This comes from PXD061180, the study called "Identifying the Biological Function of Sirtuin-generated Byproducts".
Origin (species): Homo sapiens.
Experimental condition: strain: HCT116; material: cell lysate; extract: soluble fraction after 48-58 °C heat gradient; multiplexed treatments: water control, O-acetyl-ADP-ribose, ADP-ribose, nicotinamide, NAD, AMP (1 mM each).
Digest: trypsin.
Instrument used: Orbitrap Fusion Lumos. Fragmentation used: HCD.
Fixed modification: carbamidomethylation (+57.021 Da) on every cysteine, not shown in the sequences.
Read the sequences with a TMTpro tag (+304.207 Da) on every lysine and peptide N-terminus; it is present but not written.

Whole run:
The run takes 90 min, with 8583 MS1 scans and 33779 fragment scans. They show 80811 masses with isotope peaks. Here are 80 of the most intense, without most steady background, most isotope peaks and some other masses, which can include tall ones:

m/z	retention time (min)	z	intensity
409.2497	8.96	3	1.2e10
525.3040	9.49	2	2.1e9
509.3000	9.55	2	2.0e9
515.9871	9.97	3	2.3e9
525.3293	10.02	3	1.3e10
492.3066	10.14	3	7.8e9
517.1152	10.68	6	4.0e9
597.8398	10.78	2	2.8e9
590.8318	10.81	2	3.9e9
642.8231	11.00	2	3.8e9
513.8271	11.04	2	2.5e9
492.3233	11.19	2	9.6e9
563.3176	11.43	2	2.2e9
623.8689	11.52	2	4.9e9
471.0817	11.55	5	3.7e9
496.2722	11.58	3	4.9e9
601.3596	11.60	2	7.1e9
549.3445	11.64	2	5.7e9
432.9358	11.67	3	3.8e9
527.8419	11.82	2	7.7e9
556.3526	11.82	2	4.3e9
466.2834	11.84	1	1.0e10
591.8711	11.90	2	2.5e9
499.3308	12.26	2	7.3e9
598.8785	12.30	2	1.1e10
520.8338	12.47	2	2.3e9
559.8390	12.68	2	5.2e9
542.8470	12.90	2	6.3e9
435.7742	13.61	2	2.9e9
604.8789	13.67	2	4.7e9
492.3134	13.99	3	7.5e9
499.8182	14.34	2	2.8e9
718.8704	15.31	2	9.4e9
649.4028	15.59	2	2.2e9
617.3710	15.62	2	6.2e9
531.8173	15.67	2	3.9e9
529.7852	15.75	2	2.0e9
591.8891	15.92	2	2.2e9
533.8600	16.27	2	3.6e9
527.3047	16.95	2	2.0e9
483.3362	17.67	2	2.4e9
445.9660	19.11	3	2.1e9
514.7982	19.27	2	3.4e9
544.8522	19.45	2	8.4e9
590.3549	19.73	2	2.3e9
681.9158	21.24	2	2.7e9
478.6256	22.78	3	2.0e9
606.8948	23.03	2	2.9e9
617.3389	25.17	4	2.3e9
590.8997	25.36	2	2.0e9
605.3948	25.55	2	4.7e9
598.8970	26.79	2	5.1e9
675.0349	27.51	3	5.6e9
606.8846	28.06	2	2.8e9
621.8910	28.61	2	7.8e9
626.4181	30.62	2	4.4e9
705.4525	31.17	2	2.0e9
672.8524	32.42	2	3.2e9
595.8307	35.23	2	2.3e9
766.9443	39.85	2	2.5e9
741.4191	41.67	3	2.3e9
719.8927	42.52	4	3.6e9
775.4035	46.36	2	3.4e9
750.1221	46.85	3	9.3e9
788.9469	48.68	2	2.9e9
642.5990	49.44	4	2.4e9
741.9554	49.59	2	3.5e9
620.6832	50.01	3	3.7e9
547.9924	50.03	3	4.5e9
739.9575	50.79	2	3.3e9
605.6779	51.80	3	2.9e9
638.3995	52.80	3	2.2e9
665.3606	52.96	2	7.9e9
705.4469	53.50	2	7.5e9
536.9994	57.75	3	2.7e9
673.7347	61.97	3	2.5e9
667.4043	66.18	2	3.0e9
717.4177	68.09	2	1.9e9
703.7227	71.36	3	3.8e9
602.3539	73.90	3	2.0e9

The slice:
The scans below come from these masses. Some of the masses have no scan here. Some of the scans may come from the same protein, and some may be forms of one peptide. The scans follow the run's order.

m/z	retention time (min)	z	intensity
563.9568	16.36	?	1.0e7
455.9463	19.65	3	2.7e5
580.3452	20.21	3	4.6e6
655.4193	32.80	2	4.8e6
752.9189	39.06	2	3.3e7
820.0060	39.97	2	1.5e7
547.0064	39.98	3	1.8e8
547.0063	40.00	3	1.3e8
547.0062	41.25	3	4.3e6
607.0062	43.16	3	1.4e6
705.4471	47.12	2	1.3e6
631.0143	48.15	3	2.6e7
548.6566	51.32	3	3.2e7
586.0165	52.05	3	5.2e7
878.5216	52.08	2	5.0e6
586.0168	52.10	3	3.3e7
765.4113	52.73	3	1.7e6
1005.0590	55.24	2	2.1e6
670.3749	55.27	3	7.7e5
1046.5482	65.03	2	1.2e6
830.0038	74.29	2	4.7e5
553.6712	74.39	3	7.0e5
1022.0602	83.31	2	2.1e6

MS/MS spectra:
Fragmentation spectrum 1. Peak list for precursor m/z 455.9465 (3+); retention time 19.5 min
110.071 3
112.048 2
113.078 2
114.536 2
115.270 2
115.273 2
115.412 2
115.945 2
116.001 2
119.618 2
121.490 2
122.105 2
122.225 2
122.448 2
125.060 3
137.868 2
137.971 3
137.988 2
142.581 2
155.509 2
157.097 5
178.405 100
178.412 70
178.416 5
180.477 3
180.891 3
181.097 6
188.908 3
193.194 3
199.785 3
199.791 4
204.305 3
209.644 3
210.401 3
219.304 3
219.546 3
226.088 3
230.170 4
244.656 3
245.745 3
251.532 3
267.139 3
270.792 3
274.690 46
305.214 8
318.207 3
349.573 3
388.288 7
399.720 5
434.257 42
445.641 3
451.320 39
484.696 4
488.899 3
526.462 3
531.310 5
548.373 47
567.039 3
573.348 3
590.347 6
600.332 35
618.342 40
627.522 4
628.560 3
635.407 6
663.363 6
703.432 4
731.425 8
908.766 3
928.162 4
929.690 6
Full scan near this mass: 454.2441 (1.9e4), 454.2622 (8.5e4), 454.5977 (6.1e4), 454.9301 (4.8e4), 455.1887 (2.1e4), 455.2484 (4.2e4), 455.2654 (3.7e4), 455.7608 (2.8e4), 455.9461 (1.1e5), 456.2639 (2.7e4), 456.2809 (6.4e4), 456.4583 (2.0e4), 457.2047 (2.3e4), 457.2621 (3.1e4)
Assigned peaks: 451.320 -> y1 +K; 548.373 -> y2 +P; 274.690 -> y2^2+; 635.407 -> y3 +S; 318.207 -> y3^2+; 434.257 -> b1 +E; 531.310 -> b2 +P; 618.342 -> b3 +S; 731.425 -> b4 +L; 600.332 -> b3-H2O; 590.347 -> a3; 703.432 -> a4; 305.214 -> whole tag
ID: EPSLSPK
Certainty: strong, 95%
Protein: Complement decay-accelerating factor (CD55, P08174)

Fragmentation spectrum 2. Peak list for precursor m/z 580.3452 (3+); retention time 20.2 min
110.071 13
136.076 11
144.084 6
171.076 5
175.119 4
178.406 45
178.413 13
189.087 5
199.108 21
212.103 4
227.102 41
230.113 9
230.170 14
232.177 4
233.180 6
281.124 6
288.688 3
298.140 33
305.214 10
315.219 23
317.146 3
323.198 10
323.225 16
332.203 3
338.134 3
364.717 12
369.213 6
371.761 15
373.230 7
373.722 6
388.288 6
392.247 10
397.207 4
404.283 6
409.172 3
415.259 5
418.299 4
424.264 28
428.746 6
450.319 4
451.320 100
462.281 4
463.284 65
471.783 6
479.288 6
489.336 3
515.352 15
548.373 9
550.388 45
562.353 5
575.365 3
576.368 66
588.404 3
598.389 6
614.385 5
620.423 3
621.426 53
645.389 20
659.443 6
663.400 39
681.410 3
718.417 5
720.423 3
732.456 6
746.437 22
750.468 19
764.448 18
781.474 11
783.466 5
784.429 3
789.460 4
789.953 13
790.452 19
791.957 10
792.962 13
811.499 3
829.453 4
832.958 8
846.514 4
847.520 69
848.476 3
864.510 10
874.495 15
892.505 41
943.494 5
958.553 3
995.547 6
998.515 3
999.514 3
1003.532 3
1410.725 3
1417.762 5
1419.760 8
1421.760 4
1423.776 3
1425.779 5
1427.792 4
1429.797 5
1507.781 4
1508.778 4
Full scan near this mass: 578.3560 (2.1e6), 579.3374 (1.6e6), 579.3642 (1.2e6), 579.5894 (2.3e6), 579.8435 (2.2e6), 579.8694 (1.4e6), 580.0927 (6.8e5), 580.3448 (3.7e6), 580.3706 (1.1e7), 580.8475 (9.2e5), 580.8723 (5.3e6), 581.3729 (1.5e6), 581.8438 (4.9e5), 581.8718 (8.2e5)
Assigned peaks: 451.320 -> y1 +K; 550.388 -> y2 +V; 621.426 -> y3 +A; 750.468 -> y4 +E; 847.520 -> y5 +P; 424.264 -> y5^2+; 392.247 -> b1 +S; 463.284 -> b2 +A; 576.368 -> b3 +I; 663.400 -> b4 +S; 764.448 -> b5 +T; 892.505 -> b6 +Q; 732.456 -> y4-H2O; 415.259 -> y5-H2O^2+; 958.553 -> y6-NH3; 479.288 -> y6-H2O^2+; 645.389 -> b4-H2O; 746.437 -> b5-H2O; 874.495 -> b6-H2O; 548.373 -> a3; 864.510 -> a6; 171.076 -> internal ST-H2O; 189.087 -> internal ST; 199.108 -> internal PE-CO; 212.103 -> internal TQ-H2O; 227.102 -> internal PE; 230.113 -> internal TQ; 298.140 -> internal PEA; 317.146 -> internal STQ; 397.207 -> internal PEAV; 305.214 -> whole tag
ID: SAISTQPEAVK
Certainty: very strong, 99%
Protein: Microtubule-actin cross-linking factor 1, isoforms 1/2/3/4/5 (MACF1, Q9UPN3)

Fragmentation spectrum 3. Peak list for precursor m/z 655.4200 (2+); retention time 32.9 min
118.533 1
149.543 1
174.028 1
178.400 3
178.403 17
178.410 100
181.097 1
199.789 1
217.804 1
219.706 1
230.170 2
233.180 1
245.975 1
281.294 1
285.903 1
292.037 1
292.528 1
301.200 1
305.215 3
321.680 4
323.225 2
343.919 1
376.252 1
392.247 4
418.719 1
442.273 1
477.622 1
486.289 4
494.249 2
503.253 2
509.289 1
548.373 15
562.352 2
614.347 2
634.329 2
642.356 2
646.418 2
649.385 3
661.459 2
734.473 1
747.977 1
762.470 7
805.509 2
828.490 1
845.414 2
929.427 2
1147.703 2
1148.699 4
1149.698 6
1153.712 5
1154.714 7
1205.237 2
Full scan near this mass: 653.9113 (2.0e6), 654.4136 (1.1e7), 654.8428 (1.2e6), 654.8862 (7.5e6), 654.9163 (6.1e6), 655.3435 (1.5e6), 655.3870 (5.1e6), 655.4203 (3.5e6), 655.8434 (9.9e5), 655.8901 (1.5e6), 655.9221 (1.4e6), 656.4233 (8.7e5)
Assigned peaks: 548.373 -> y2 +PK; 661.459 -> y3 +L; 805.509 -> y5 +GS; 392.247 -> b1 +S; 562.352 -> b3 +LG; 649.385 -> b4 +S; 762.470 -> b5 +L; 734.473 -> a5; 646.418 -> precursor-H2O^2+; 305.215 -> whole tag
ID: SLGSLPK
Certainty: strong, 95%
Protein: Elongin-A (ELOA, Q14241)

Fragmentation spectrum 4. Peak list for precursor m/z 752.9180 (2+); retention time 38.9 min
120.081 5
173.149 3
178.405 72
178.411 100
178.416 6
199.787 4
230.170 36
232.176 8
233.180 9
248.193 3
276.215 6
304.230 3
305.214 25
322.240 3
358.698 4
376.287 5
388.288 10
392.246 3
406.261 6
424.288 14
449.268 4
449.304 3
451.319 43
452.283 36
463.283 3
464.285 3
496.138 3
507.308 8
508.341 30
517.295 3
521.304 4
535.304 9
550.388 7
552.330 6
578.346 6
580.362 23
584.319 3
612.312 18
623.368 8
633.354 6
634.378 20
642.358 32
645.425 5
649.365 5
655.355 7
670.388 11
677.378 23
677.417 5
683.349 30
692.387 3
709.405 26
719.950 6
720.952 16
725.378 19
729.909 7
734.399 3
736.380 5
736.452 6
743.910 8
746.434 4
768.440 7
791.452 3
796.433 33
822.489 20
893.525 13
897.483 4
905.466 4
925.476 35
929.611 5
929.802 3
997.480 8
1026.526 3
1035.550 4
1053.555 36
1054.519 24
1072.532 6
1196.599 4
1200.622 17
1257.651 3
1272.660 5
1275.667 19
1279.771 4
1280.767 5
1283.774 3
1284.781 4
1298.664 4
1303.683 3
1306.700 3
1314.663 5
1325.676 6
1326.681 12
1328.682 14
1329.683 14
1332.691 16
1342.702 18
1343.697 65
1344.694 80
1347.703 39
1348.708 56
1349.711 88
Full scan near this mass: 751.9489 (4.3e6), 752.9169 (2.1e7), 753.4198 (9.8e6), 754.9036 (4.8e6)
Assigned peaks: 451.319 -> y1 +K; 580.362 -> y2 +E; 709.405 -> y3 +E; 822.489 -> y4 +L; 893.525 -> y5 +A; 1053.555 -> y6 +C; 452.283 -> b1 +F; 612.312 -> b2 +C; 683.349 -> b3 +A; 796.433 -> b4 +L; 925.476 -> b5 +E; 1054.519 -> b6 +E; 1035.550 -> y6-H2O; 424.288 -> a1; 584.319 -> a2; 655.355 -> a3; 768.440 -> a4; 897.483 -> a5; 1026.526 -> a6; 743.910 -> precursor-H2O^2+; 120.081 -> Imm-F; 305.214 -> whole tag
ID: FCALEEK
Certainty: very strong, 99%
Protein: Kinesin-like protein KIF11 (KIF11, P52732)

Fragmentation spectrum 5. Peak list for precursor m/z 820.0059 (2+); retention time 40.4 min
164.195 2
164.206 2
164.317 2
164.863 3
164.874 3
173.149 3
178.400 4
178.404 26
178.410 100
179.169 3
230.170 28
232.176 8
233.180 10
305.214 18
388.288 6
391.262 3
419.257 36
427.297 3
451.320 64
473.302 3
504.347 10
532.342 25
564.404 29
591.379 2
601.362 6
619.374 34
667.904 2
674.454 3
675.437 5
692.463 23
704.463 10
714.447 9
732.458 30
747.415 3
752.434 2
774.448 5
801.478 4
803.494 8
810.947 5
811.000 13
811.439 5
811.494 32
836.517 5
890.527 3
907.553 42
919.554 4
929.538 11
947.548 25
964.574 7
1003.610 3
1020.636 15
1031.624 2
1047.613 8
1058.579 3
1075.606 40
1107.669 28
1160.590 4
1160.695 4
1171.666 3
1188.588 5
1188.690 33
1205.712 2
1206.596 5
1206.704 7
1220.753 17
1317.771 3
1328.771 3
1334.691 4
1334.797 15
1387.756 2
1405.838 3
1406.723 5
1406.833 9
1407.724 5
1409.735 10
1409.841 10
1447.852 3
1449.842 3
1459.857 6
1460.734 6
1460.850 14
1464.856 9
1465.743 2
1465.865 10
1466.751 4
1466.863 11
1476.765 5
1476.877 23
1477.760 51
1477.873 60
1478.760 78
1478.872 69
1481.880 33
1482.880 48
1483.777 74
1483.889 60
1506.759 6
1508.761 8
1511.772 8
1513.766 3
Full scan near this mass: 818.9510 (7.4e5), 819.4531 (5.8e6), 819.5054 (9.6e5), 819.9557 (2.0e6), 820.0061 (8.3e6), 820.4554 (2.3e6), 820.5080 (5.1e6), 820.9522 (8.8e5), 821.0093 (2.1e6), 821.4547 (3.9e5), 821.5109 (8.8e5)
Assigned peaks: 451.320 -> y1 +K; 564.404 -> y2 +L; 692.463 -> y3 +Q; 907.553 -> y5 +SQ; 1020.636 -> y6 +L; 1107.669 -> y7 +S; 1220.753 -> y8 +L; 419.257 -> b1 +N; 532.342 -> b2 +L; 619.374 -> b3 +S; 732.458 -> b4 +L; 947.548 -> b6 +SQ; 1075.606 -> b7 +Q; 1188.690 -> b8 +L; 674.454 -> y3-H2O; 675.437 -> y3-NH3; 803.494 -> y4-NH3; 890.527 -> y5-NH3; 1003.610 -> y6-NH3; 601.362 -> b3-H2O; 714.447 -> b4-H2O; 801.478 -> b5-H2O; 929.538 -> b6-H2O; 1058.579 -> b7-NH3; 1171.666 -> b8-NH3; 391.262 -> a1; 504.347 -> a2; 591.379 -> a3; 704.463 -> a4; 919.554 -> a6; 1047.613 -> a7; 1160.695 -> a8; 811.000 -> precursor-H2O^2+; 811.494 -> precursor-NH3^2+; 305.214 -> whole tag
ID: NLSLSQQLK
Certainty: very strong, 99%
Protein: Phosphopentomutase (PGM2, Q96G03)

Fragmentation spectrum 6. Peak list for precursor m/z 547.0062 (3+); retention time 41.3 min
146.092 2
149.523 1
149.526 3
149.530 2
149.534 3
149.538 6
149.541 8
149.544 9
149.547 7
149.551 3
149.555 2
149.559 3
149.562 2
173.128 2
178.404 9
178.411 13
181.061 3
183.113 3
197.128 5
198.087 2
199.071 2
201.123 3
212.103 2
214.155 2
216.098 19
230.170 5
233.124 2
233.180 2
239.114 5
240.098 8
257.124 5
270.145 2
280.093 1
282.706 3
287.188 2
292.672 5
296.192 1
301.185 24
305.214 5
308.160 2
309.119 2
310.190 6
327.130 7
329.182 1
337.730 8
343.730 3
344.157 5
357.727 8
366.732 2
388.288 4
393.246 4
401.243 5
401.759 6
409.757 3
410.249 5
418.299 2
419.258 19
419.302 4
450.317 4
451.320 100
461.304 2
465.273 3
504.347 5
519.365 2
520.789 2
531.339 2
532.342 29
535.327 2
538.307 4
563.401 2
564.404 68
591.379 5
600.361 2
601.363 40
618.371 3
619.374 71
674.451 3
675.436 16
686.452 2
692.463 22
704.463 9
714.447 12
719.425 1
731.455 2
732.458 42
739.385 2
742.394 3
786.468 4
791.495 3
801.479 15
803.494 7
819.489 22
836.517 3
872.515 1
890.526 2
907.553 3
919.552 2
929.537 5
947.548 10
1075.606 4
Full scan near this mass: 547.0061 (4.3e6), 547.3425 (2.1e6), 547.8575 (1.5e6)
Same neutral mass as scan 5, at another charge. Recurring here: scan 5's b3, b4, b6, b7, y1, y2, y3 and y5.
Assigned peaks: 451.320 -> y1 +K; 564.404 -> y2 +L; 282.706 -> y2^2+; 692.463 -> y3 +Q; 907.553 -> y5 +SQ; 419.258 -> b1 +N; 532.342 -> b2 +L; 619.374 -> b3 +S; 732.458 -> b4 +L; 819.489 -> b5 +S; 947.548 -> b6 +Q; 1075.606 -> b7 +Q; 674.451 -> y3-H2O; 675.436 -> y3-NH3; 803.494 -> y4-NH3; 890.526 -> y5-NH3; 601.363 -> b3-H2O; 714.447 -> b4-H2O; 801.479 -> b5-H2O; 929.537 -> b6-H2O; 504.347 -> a2; 591.379 -> a3; 704.463 -> a4; 791.495 -> a5; 919.552 -> a6; 173.128 -> internal LS-CO; 183.113 -> internal LS-H2O; 198.087 -> internal SQ-H2O; 201.123 -> internal LS; 216.098 -> internal SQ; 257.124 -> internal QQ; 329.182 -> internal LSQ; 344.157 -> internal SQQ; 305.214 -> whole tag
ID: NLSLSQQLK
Certainty: very strong, 99%
Protein: Phosphopentomutase (PGM2, Q96G03)

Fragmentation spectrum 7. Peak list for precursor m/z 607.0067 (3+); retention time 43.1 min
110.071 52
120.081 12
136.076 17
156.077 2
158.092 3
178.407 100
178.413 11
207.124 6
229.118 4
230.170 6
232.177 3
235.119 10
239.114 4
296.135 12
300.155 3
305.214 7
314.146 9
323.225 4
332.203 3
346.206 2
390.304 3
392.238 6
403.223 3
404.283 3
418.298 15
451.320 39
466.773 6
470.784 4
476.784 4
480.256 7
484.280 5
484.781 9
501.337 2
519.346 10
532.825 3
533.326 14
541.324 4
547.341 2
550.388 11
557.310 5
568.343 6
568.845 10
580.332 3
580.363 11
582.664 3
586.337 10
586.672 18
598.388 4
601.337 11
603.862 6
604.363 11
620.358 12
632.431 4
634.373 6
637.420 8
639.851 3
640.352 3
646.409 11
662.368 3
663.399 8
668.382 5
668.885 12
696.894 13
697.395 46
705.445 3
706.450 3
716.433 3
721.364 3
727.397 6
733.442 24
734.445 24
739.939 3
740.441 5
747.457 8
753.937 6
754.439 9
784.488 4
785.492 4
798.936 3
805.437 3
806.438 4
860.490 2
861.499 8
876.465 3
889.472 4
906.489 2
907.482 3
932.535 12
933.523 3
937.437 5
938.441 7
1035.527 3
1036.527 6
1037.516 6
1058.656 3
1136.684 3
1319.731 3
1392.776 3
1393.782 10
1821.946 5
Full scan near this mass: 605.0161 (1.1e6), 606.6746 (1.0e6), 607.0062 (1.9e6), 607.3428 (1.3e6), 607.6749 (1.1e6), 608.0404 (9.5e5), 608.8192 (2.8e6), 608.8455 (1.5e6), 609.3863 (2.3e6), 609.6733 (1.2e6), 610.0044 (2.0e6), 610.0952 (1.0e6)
Assigned peaks: 451.320 -> y1 +K; 550.388 -> y2 +V; 637.420 -> y3 +S; 784.488 -> y4 +F; 418.298 -> b1 +L; 519.346 -> b2 +T; 634.373 -> b3 +D; 805.437 -> b5 +NG; 906.489 -> b6 +T; 1035.527 -> b7 +E; 501.337 -> b2-H2O; 390.304 -> a1; 601.337 -> precursor-NH3^3+; 120.081 -> Imm-F; 305.214 -> whole tag
ID: LTDNGTEFSVK
Certainty: very strong, 99%
Protein: Kinesin-like protein KIF11 (KIF11, P52732)

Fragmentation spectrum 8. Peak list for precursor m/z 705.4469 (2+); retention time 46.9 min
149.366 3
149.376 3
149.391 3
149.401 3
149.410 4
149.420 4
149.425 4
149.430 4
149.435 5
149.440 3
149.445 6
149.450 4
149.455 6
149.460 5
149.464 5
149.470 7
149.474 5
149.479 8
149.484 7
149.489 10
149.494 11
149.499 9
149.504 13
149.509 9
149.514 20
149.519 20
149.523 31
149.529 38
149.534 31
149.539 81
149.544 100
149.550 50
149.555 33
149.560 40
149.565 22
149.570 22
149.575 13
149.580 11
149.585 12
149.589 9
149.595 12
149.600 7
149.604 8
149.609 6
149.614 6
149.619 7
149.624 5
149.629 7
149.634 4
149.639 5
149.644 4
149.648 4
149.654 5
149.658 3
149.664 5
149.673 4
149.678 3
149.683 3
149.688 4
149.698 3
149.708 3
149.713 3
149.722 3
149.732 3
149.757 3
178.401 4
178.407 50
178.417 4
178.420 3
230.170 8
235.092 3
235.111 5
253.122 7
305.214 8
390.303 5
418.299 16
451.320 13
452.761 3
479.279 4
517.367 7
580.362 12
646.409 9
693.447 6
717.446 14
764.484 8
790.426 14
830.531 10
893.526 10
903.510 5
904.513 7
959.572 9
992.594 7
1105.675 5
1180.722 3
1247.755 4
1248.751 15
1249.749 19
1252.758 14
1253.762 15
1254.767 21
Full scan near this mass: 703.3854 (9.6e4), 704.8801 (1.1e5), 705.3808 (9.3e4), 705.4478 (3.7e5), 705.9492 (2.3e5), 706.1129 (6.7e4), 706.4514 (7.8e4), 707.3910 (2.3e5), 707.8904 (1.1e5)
Assigned peaks: 451.320 -> y1 +K; 580.362 -> y2 +E; 693.447 -> y3 +I; 764.484 -> y4 +A; 893.526 -> y5 +E; 992.594 -> y6 +V; 418.299 -> b1 +L; 517.367 -> b2 +V; 646.409 -> b3 +E; 717.446 -> b4 +A; 830.531 -> b5 +I; 959.572 -> b6 +E; 390.303 -> a1; 305.214 -> whole tag
ID: LVEAIEK
Certainty: moderate, 75%
Protein: Microtubule-actin cross-linking factor 1, isoforms 1/2/3/4/5 (MACF1, Q9UPN3) (or a close relative), if the peptide is right

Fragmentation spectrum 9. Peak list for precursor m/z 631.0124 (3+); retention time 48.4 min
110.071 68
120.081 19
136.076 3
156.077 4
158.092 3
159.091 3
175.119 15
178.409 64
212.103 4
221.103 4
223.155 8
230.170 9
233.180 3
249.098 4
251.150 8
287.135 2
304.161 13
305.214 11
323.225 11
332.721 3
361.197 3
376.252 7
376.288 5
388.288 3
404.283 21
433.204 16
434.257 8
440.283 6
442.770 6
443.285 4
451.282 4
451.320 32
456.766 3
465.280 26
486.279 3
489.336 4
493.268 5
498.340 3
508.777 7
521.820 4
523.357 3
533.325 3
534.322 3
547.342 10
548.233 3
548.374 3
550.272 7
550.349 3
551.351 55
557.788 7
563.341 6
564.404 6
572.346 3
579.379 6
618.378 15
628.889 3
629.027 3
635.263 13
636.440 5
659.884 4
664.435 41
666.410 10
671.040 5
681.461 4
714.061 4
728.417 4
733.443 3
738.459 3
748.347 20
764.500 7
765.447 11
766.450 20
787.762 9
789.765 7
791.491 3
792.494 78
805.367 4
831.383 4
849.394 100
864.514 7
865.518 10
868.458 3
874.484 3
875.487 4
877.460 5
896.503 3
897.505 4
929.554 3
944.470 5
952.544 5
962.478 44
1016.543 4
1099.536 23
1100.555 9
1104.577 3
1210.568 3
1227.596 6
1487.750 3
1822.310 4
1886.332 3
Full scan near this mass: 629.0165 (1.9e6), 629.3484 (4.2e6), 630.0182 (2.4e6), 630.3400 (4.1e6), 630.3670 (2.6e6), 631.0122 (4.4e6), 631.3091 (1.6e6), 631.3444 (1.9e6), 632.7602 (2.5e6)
Assigned peaks: 175.119 -> y1 +R; 304.161 -> y2 +E; 433.204 -> y3 +E; 548.233 -> y4 +D; 635.263 -> y5 +S; 748.347 -> y6 +L; 849.394 -> y7 +T; 962.478 -> y8 +I; 1099.536 -> y9 +H; 550.272 -> y9^2+; 1227.596 -> y10 +Q; 1487.750 -> y12 +FI; 404.283 -> b1 +V; 551.351 -> b2 +F; 664.435 -> b3 +I; 792.494 -> b4 +Q; 929.554 -> b5 +H; 465.280 -> b5^2+; 521.820 -> b6^2+ +I; 572.346 -> b7^2+ +T; 628.889 -> b8^2+ +L; 158.092 -> y1-NH3; 287.135 -> y2-NH3; 831.383 -> y7-H2O; 944.470 -> y8-H2O; 1210.568 -> y10-NH3; 456.766 -> b5-NH3^2+; 563.341 -> b7-H2O^2+; 376.288 -> a1; 523.357 -> a2; 636.440 -> a3; 764.500 -> a4; 223.155 -> internal HI-CO; 251.150 -> internal HI; 110.071 -> Imm-H; 120.081 -> Imm-F; 305.214 -> whole tag
ID: VFIQHITLSDEER
Certainty: very strong, 99%
Protein: Helicase-like transcription factor (HLTF, Q14527)

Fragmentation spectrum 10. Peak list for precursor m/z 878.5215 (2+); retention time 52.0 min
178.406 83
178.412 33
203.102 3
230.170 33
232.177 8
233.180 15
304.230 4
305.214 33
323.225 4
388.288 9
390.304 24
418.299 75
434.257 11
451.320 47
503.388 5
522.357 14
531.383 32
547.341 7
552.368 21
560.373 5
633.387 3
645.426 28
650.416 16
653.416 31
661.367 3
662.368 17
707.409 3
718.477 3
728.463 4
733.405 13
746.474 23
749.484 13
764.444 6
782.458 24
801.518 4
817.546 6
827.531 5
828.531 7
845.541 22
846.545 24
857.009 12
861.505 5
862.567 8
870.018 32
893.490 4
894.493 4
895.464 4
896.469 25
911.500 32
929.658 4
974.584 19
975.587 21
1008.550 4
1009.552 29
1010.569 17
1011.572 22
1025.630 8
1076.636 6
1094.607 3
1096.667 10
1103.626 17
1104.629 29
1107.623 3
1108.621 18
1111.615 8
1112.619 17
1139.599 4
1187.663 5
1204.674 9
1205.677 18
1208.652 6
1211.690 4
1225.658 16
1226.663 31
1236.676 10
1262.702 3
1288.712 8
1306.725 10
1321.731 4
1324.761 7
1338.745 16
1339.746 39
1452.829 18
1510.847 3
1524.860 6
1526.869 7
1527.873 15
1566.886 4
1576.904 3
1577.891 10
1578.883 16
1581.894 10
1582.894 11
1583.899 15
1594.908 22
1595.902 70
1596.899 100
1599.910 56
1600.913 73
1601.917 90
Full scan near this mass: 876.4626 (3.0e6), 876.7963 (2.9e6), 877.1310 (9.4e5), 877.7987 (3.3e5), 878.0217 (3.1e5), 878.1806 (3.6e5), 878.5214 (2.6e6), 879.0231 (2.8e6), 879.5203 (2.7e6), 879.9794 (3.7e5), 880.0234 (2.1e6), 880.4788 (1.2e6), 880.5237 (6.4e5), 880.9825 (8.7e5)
Assigned peaks: 451.320 -> y1 +K; 552.368 -> y2 +T; 653.416 -> y3 +T; 782.458 -> y4 +E; 911.500 -> y5 +E; 1010.569 -> y6 +V; 1111.615 -> y7 +T; 1225.658 -> y8 +N; 1338.745 -> y9 +L; 418.299 -> b1 +L; 531.383 -> b2 +L; 645.426 -> b3 +N; 746.474 -> b4 +T; 845.541 -> b5 +V; 974.584 -> b6 +E; 1103.626 -> b7 +E; 1204.674 -> b8 +T; 764.444 -> y4-H2O; 893.490 -> y5-H2O; 661.367 -> y9-NH3^2+; 728.463 -> b4-H2O; 827.531 -> b5-H2O; 390.304 -> a1; 503.388 -> a2; 718.477 -> a4; 817.546 -> a5; 305.214 -> whole tag; 846.545 -> b5 iso1; 894.493 -> y5-H2O iso1; 975.587 -> b6 iso1; 1011.572 -> y6 iso1
ID: LLNTVEETTK
Certainty: very strong, 99%
Protein: Kinesin-like protein KIF11 (KIF11, P52732)
Probably mixed in: EIDAYIVQAK (2+), giving 522.357 -> y2; 547.341 -> b2; 650.416 -> y3; 662.368 -> b3; 733.405 -> b4; 749.484 -> y4; 862.567 -> y5; 896.469 -> b5; 1009.552 -> b6; 1025.630 -> y6; 1096.667 -> y7; 1108.621 -> b7; 1211.690 -> y8; 1236.676 -> b8

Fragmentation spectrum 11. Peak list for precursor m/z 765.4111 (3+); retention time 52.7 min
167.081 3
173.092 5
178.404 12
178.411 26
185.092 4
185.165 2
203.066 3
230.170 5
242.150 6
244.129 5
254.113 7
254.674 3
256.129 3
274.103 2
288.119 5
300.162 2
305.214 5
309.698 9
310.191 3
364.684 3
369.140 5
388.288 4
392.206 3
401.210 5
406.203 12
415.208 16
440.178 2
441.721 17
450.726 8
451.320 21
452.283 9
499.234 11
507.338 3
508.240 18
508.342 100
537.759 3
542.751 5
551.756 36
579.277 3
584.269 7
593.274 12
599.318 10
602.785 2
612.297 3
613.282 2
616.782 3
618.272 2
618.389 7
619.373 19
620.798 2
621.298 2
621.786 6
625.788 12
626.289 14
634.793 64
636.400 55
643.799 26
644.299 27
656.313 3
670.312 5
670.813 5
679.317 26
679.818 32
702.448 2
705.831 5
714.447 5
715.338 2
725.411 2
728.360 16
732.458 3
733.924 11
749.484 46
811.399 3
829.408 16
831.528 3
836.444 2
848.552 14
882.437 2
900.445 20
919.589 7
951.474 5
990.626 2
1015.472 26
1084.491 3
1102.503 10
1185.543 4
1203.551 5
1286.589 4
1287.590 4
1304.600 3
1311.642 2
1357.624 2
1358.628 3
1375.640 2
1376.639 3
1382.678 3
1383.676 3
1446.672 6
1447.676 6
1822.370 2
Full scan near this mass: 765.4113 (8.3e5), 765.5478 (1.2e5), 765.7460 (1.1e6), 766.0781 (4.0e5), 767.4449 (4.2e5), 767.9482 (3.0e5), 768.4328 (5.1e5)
Assigned peaks: 451.320 -> y1 +K; 508.342 -> y2 +G; 254.674 -> y2^2+; 636.400 -> y3 +Q; 749.484 -> y4 +L; 848.552 -> y5 +V; 919.589 -> y6 +A; 990.626 -> y7 +A; 452.283 -> b1 +F; 599.318 -> b2 +M[Oxidation]; 728.360 -> b3 +E; 829.408 -> b4 +T; 900.445 -> b5 +A; 1015.472 -> b6 +D; 1102.503 -> b7 +S; 1203.551 -> b8 +T; 1304.600 -> b9 +T; 1375.640 -> b10 +A; 1446.672 -> b11 +A; 618.389 -> y3-H2O; 619.373 -> y3-NH3; 310.191 -> y3-NH3^2+; 732.458 -> y4-NH3; 831.528 -> y5-NH3; 811.399 -> b4-H2O; 836.444 -> b5-CH4SO; 882.437 -> b5-H2O; 951.474 -> b6-CH4SO; 1084.491 -> b7-H2O; 1185.543 -> b8-H2O; 1286.589 -> b9-H2O; 1311.642 -> b10-CH4SO; 1357.624 -> b10-H2O; 1382.678 -> b11-CH4SO; 173.092 -> internal TA; 203.066 -> internal DS; 242.150 -> internal LQ; 244.129 -> internal TAA; 274.103 -> internal ADS; 288.119 -> internal TAD; 305.214 -> whole tag; 1287.590 -> b9-H2O iso1; 1358.628 -> b10-H2O iso1; 1376.639 -> b10 iso1; 1383.676 -> b11-CH4SO iso1; 1447.676 -> b11 iso1
ID: FM[Oxidation]ETADSTTAAVLQGK
Certainty: very strong, 99%
Protein: Microtubule-actin cross-linking factor 1, isoforms 1/2/3/4/5 (MACF1, Q9UPN3)

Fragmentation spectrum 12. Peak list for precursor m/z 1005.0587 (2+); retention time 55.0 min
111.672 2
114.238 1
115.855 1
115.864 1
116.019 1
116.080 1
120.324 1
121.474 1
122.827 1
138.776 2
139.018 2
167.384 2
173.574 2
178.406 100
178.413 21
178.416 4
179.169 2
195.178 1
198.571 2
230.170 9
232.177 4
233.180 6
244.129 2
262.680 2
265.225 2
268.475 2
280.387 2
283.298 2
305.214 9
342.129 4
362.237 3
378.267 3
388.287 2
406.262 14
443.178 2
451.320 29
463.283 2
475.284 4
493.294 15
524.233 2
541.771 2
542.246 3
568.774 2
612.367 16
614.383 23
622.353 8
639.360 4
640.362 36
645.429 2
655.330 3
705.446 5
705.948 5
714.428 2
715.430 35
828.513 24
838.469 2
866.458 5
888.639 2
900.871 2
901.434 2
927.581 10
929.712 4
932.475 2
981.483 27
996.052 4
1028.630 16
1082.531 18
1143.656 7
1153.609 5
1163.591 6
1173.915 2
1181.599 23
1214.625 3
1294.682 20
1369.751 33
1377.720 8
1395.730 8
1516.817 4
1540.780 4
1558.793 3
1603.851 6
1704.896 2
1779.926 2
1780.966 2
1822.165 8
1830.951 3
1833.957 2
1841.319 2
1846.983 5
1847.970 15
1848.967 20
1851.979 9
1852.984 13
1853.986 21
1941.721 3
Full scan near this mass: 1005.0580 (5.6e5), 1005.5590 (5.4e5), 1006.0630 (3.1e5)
Assigned peaks: 451.320 -> y1 +K; 614.383 -> y2 +Y; 715.430 -> y3 +T; 828.513 -> y4 +I; 927.581 -> y5 +V; 1028.630 -> y6 +T; 1143.656 -> y7 +D; 1369.751 -> y9 +PE; 1516.817 -> y10 +F; 1603.851 -> y11 +S; 406.262 -> b1 +T; 493.294 -> b2 +S; 640.362 -> b3 +F; 866.458 -> b5 +PE; 981.483 -> b6 +D; 1082.531 -> b7 +T; 1181.599 -> b8 +V; 1294.682 -> b9 +I; 1395.730 -> b10 +T; 1558.793 -> b11 +Y; 475.284 -> b2-H2O; 622.353 -> b3-H2O; 1163.591 -> b8-H2O; 1377.720 -> b10-H2O; 1540.780 -> b11-H2O; 378.267 -> a1; 612.367 -> a3; 1153.609 -> a8; 996.052 -> precursor-H2O^2+; 342.129 -> internal PED; 443.178 -> internal PEDT; 542.246 -> internal PEDTV; 655.330 -> internal PEDTVI; 305.214 -> whole tag
ID: TSFPEDTVITYK
Certainty: very strong, 99%
Protein: Complement decay-accelerating factor (CD55, P08174)

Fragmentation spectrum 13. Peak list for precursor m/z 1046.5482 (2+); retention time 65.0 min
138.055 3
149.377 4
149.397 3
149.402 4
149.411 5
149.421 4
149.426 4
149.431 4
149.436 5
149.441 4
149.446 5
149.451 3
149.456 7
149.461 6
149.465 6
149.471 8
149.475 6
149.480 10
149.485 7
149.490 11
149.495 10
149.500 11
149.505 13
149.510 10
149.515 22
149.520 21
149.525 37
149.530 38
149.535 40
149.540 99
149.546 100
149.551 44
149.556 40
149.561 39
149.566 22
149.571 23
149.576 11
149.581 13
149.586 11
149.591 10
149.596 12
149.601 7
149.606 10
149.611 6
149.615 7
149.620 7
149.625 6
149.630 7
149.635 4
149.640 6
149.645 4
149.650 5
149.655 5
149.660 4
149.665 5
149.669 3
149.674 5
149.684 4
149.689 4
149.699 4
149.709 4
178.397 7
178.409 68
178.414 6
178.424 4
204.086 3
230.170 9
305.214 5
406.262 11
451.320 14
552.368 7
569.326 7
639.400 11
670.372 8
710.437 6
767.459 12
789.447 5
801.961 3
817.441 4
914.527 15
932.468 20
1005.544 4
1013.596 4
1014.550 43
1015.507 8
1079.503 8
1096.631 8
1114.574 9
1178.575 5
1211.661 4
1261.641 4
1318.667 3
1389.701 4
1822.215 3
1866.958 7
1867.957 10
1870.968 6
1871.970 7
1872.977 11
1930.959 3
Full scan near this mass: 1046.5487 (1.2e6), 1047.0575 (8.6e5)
Assigned peaks: 451.320 -> y1 +K; 552.368 -> y2 +T; 639.400 -> y3 +S; 710.437 -> y4 +A; 767.459 -> y5 +G; 914.527 -> y6 +F; 1013.596 -> y7 +V; 406.262 -> b1 +T; 569.326 -> b2 +Y; 670.372 -> b3 +T; 817.441 -> b4 +F; 932.468 -> b5 +D; 1079.503 -> b6 +M[Oxidation]; 1178.575 -> b7 +V; 1096.631 -> y8-CH4SO; 1211.661 -> y9-CH4SO; 1015.507 -> b6-CH4SO; 1114.574 -> b7-CH4SO; 1261.641 -> b8-CH4SO; 1318.667 -> b9-CH4SO; 1389.701 -> b10-CH4SO; 789.447 -> a4; 1014.550 -> precursor-CH4SO^2+; 305.214 -> whole tag
ID: TYTFDM[Oxidation]VFGASTK
Certainty: strong, 90%
Protein: Kinesin-like protein KIF11 (KIF11, P52732)

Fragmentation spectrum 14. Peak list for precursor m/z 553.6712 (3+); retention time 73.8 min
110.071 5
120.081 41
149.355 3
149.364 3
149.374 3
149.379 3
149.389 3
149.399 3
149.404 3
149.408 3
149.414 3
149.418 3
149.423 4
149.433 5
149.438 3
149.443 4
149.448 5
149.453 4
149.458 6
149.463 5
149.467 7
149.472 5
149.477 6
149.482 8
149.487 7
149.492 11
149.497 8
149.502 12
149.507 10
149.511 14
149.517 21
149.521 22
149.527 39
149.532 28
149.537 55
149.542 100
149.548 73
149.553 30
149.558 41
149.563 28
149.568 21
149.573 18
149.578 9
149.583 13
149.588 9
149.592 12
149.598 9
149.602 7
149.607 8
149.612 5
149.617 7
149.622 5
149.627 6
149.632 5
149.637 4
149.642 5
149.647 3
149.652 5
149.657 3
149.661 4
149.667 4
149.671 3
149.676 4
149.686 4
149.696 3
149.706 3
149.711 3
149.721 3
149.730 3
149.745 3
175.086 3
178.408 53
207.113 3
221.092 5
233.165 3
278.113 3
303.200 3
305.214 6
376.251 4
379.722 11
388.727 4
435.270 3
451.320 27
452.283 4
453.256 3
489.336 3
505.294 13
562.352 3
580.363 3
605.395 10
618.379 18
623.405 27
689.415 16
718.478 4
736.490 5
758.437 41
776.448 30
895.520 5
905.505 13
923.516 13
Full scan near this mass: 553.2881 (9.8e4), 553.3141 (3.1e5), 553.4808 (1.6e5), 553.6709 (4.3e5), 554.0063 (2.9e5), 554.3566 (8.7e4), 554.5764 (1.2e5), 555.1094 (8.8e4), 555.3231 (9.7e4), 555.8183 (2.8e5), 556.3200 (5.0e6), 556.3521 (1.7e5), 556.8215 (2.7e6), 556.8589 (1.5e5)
Assigned peaks: 451.320 -> y1 +K; 623.405 -> y3 +AT; 736.490 -> y4 +L; 376.251 -> b1 +A; 505.294 -> b2 +E; 618.379 -> b3 +L; 689.415 -> b4 +A; 776.448 -> b5 +S; 923.516 -> b6 +F; 605.395 -> y3-H2O; 303.200 -> y3-H2O^2+; 718.478 -> y4-H2O; 758.437 -> b5-H2O; 905.505 -> b6-H2O; 895.520 -> a6; 120.081 -> Imm-F; 305.214 -> whole tag
ID: AELASFLATK
Certainty: very strong, 99%
Protein: Phosphopentomutase (PGM2, Q96G03)

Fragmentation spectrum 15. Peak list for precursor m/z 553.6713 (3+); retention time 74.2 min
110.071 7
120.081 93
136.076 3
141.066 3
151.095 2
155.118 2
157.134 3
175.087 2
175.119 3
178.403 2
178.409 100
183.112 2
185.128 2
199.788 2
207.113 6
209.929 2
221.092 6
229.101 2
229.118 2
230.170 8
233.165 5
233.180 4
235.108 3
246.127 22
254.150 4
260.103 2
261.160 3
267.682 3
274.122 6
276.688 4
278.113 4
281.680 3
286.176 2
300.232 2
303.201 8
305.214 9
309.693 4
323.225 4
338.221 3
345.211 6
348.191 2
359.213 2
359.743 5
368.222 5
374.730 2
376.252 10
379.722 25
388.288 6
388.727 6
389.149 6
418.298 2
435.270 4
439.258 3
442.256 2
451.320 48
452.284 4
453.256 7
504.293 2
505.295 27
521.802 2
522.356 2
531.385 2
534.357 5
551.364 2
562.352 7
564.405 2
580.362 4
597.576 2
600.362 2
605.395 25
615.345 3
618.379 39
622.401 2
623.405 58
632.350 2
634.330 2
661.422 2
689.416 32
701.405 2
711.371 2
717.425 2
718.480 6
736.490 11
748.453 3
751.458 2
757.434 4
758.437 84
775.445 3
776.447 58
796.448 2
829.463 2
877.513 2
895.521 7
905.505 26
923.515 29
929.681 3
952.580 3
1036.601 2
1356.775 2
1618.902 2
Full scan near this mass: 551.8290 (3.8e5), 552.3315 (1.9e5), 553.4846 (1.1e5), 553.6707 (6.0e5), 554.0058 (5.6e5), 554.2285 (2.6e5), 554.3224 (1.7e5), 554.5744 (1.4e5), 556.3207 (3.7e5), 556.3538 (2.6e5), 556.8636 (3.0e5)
Same precursor as scan 14 and at about the same time. Recurring here: scan 14's b2, b3, b4, b5, b6, y1, y3 and y4.
Assigned peaks: 451.320 -> y1 +K; 276.688 -> y2^2+ +T; 623.405 -> y3 +A; 736.490 -> y4 +L; 376.252 -> b1 +A; 505.295 -> b2 +E; 618.379 -> b3 +L; 689.416 -> b4 +A; 776.447 -> b5 +S; 923.515 -> b6 +F; 1036.601 -> b7 +L; 534.357 -> y2-H2O; 267.682 -> y2-H2O^2+; 605.395 -> y3-H2O; 303.201 -> y3-H2O^2+; 718.480 -> y4-H2O; 359.743 -> y4-H2O^2+; 952.580 -> y6-H2O; 758.437 -> b5-H2O; 905.505 -> b6-H2O; 661.422 -> a4; 748.453 -> a5; 895.521 -> a6; 157.134 -> internal LA-CO; 185.128 -> internal LA; 207.113 -> internal SF-CO; 233.165 -> internal FL-CO; 235.108 -> internal SF; 261.160 -> internal FL; 286.176 -> internal LAT; 348.191 -> internal SFL; 120.081 -> Imm-F; 305.214 -> whole tag
ID: AELASFLATK
Certainty: very strong, 99%
Protein: Phosphopentomutase (PGM2, Q96G03)

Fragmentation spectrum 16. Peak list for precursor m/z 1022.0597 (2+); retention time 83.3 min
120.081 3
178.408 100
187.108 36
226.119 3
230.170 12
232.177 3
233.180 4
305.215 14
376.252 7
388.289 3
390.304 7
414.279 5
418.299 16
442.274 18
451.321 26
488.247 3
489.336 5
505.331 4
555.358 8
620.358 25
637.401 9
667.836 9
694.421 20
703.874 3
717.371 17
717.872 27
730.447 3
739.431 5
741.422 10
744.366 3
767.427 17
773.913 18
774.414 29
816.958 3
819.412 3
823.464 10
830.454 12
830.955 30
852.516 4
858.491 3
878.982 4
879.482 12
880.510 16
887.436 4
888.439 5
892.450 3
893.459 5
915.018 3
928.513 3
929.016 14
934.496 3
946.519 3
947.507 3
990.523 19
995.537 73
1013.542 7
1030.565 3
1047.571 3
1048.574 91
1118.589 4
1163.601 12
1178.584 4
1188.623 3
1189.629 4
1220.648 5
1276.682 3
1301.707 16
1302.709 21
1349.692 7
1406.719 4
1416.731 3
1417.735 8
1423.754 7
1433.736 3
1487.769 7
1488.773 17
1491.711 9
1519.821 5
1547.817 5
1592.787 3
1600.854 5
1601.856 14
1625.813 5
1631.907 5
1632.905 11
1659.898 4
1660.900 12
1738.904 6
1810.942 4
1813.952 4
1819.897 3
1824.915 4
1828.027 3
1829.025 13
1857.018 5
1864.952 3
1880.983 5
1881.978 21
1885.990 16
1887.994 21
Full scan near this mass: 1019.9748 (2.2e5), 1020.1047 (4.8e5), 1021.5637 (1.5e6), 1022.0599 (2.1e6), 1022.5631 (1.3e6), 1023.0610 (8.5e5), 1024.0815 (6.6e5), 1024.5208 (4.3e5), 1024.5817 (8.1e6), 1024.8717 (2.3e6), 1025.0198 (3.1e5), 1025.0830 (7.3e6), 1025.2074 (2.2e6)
Assigned peaks: 451.321 -> y1 +K; 637.401 -> y2 +W; 694.421 -> y3 +G; 823.464 -> y4 +E; 1048.574 -> y6 +PQ; 1163.601 -> y7 +D; 1276.682 -> y8 +I; 1423.754 -> y9 +F; 1625.813 -> y11 +SD; 418.299 -> b1 +L; 505.331 -> b2 +S; 620.358 -> b3 +D; 767.427 -> b4 +F; 880.510 -> b5 +I; 995.537 -> b6 +D; 1220.648 -> b8 +PQ; 1349.692 -> b9 +E; 1406.719 -> b10 +G; 1592.787 -> b11 +W; 934.496 -> y5-NH3; 1030.565 -> y6-H2O; 703.874 -> y9-NH3^2+; 390.304 -> a1; 739.431 -> a4; 852.516 -> a5; 1013.542 -> precursor-NH3^2+; 120.081 -> Imm-F; 305.215 -> whole tag
ID: LSDFIDPQEGWK
Certainty: very strong, 99%
Protein: Interleukin-1 receptor-associated kinase 4 (IRAK4, Q9NWZ3)

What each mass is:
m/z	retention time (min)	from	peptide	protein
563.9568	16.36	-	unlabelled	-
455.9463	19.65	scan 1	EPSLSPK	CD55
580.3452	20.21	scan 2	SAISTQPEAVK	MACF1
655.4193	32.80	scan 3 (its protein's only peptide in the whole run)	SLGSLPK	ELOA (rests on one peptide)
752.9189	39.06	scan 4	FCALEEK	KIF11
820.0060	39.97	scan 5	NLSLSQQLK	PGM2
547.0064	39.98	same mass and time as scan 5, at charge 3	NLSLSQQLK	PGM2
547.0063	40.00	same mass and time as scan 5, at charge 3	NLSLSQQLK	PGM2
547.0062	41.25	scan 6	NLSLSQQLK	PGM2
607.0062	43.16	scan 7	LTDNGTEFSVK	KIF11
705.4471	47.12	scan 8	LVEAIEK (uncertain)	MACF1 (or a close relative), if the peptide is right
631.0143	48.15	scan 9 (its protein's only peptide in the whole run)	VFIQHITLSDEER	HLTF (rests on one peptide)
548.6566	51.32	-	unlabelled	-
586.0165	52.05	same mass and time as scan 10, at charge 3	LLNTVEETTK	KIF11
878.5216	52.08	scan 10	LLNTVEETTK	KIF11
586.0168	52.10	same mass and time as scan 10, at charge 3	LLNTVEETTK	KIF11
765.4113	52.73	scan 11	FM[Oxidation]ETADSTTAAVLQGK	MACF1
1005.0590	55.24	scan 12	TSFPEDTVITYK	CD55
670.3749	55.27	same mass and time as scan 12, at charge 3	TSFPEDTVITYK	CD55
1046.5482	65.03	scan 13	TYTFDM[Oxidation]VFGASTK	KIF11
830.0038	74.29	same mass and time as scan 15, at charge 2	AELASFLATK	PGM2
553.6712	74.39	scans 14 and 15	AELASFLATK	PGM2
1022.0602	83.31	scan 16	LSDFIDPQEGWK	IRAK4

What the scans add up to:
- Scans 1 and 12: 2 peptides of Complement decay-accelerating factor (CD55, P08174). These scans cover residues 53-64 and 136-142 of its 381 residues.
- Scans 2 and 11: 2 peptides of Microtubule-actin cross-linking factor 1, isoforms 1/2/3/4/5 (MACF1, Q9UPN3). These scans cover residues 4179-4194 and 4715-4725 of its 7388 residues. Scan 8 may belong here too.
- Scans 4, 7, 10 and 13: 4 peptides of Kinesin-like protein KIF11 (KIF11, P52732). These scans cover residues 65-77, 147-157, 499-508 and 733-739 of its 1056 residues.
- Scans 5, 6, 14 and 15: 2 peptides of Phosphopentomutase (PGM2, Q96G03). These scans cover residues 448-466 of its 612 residues.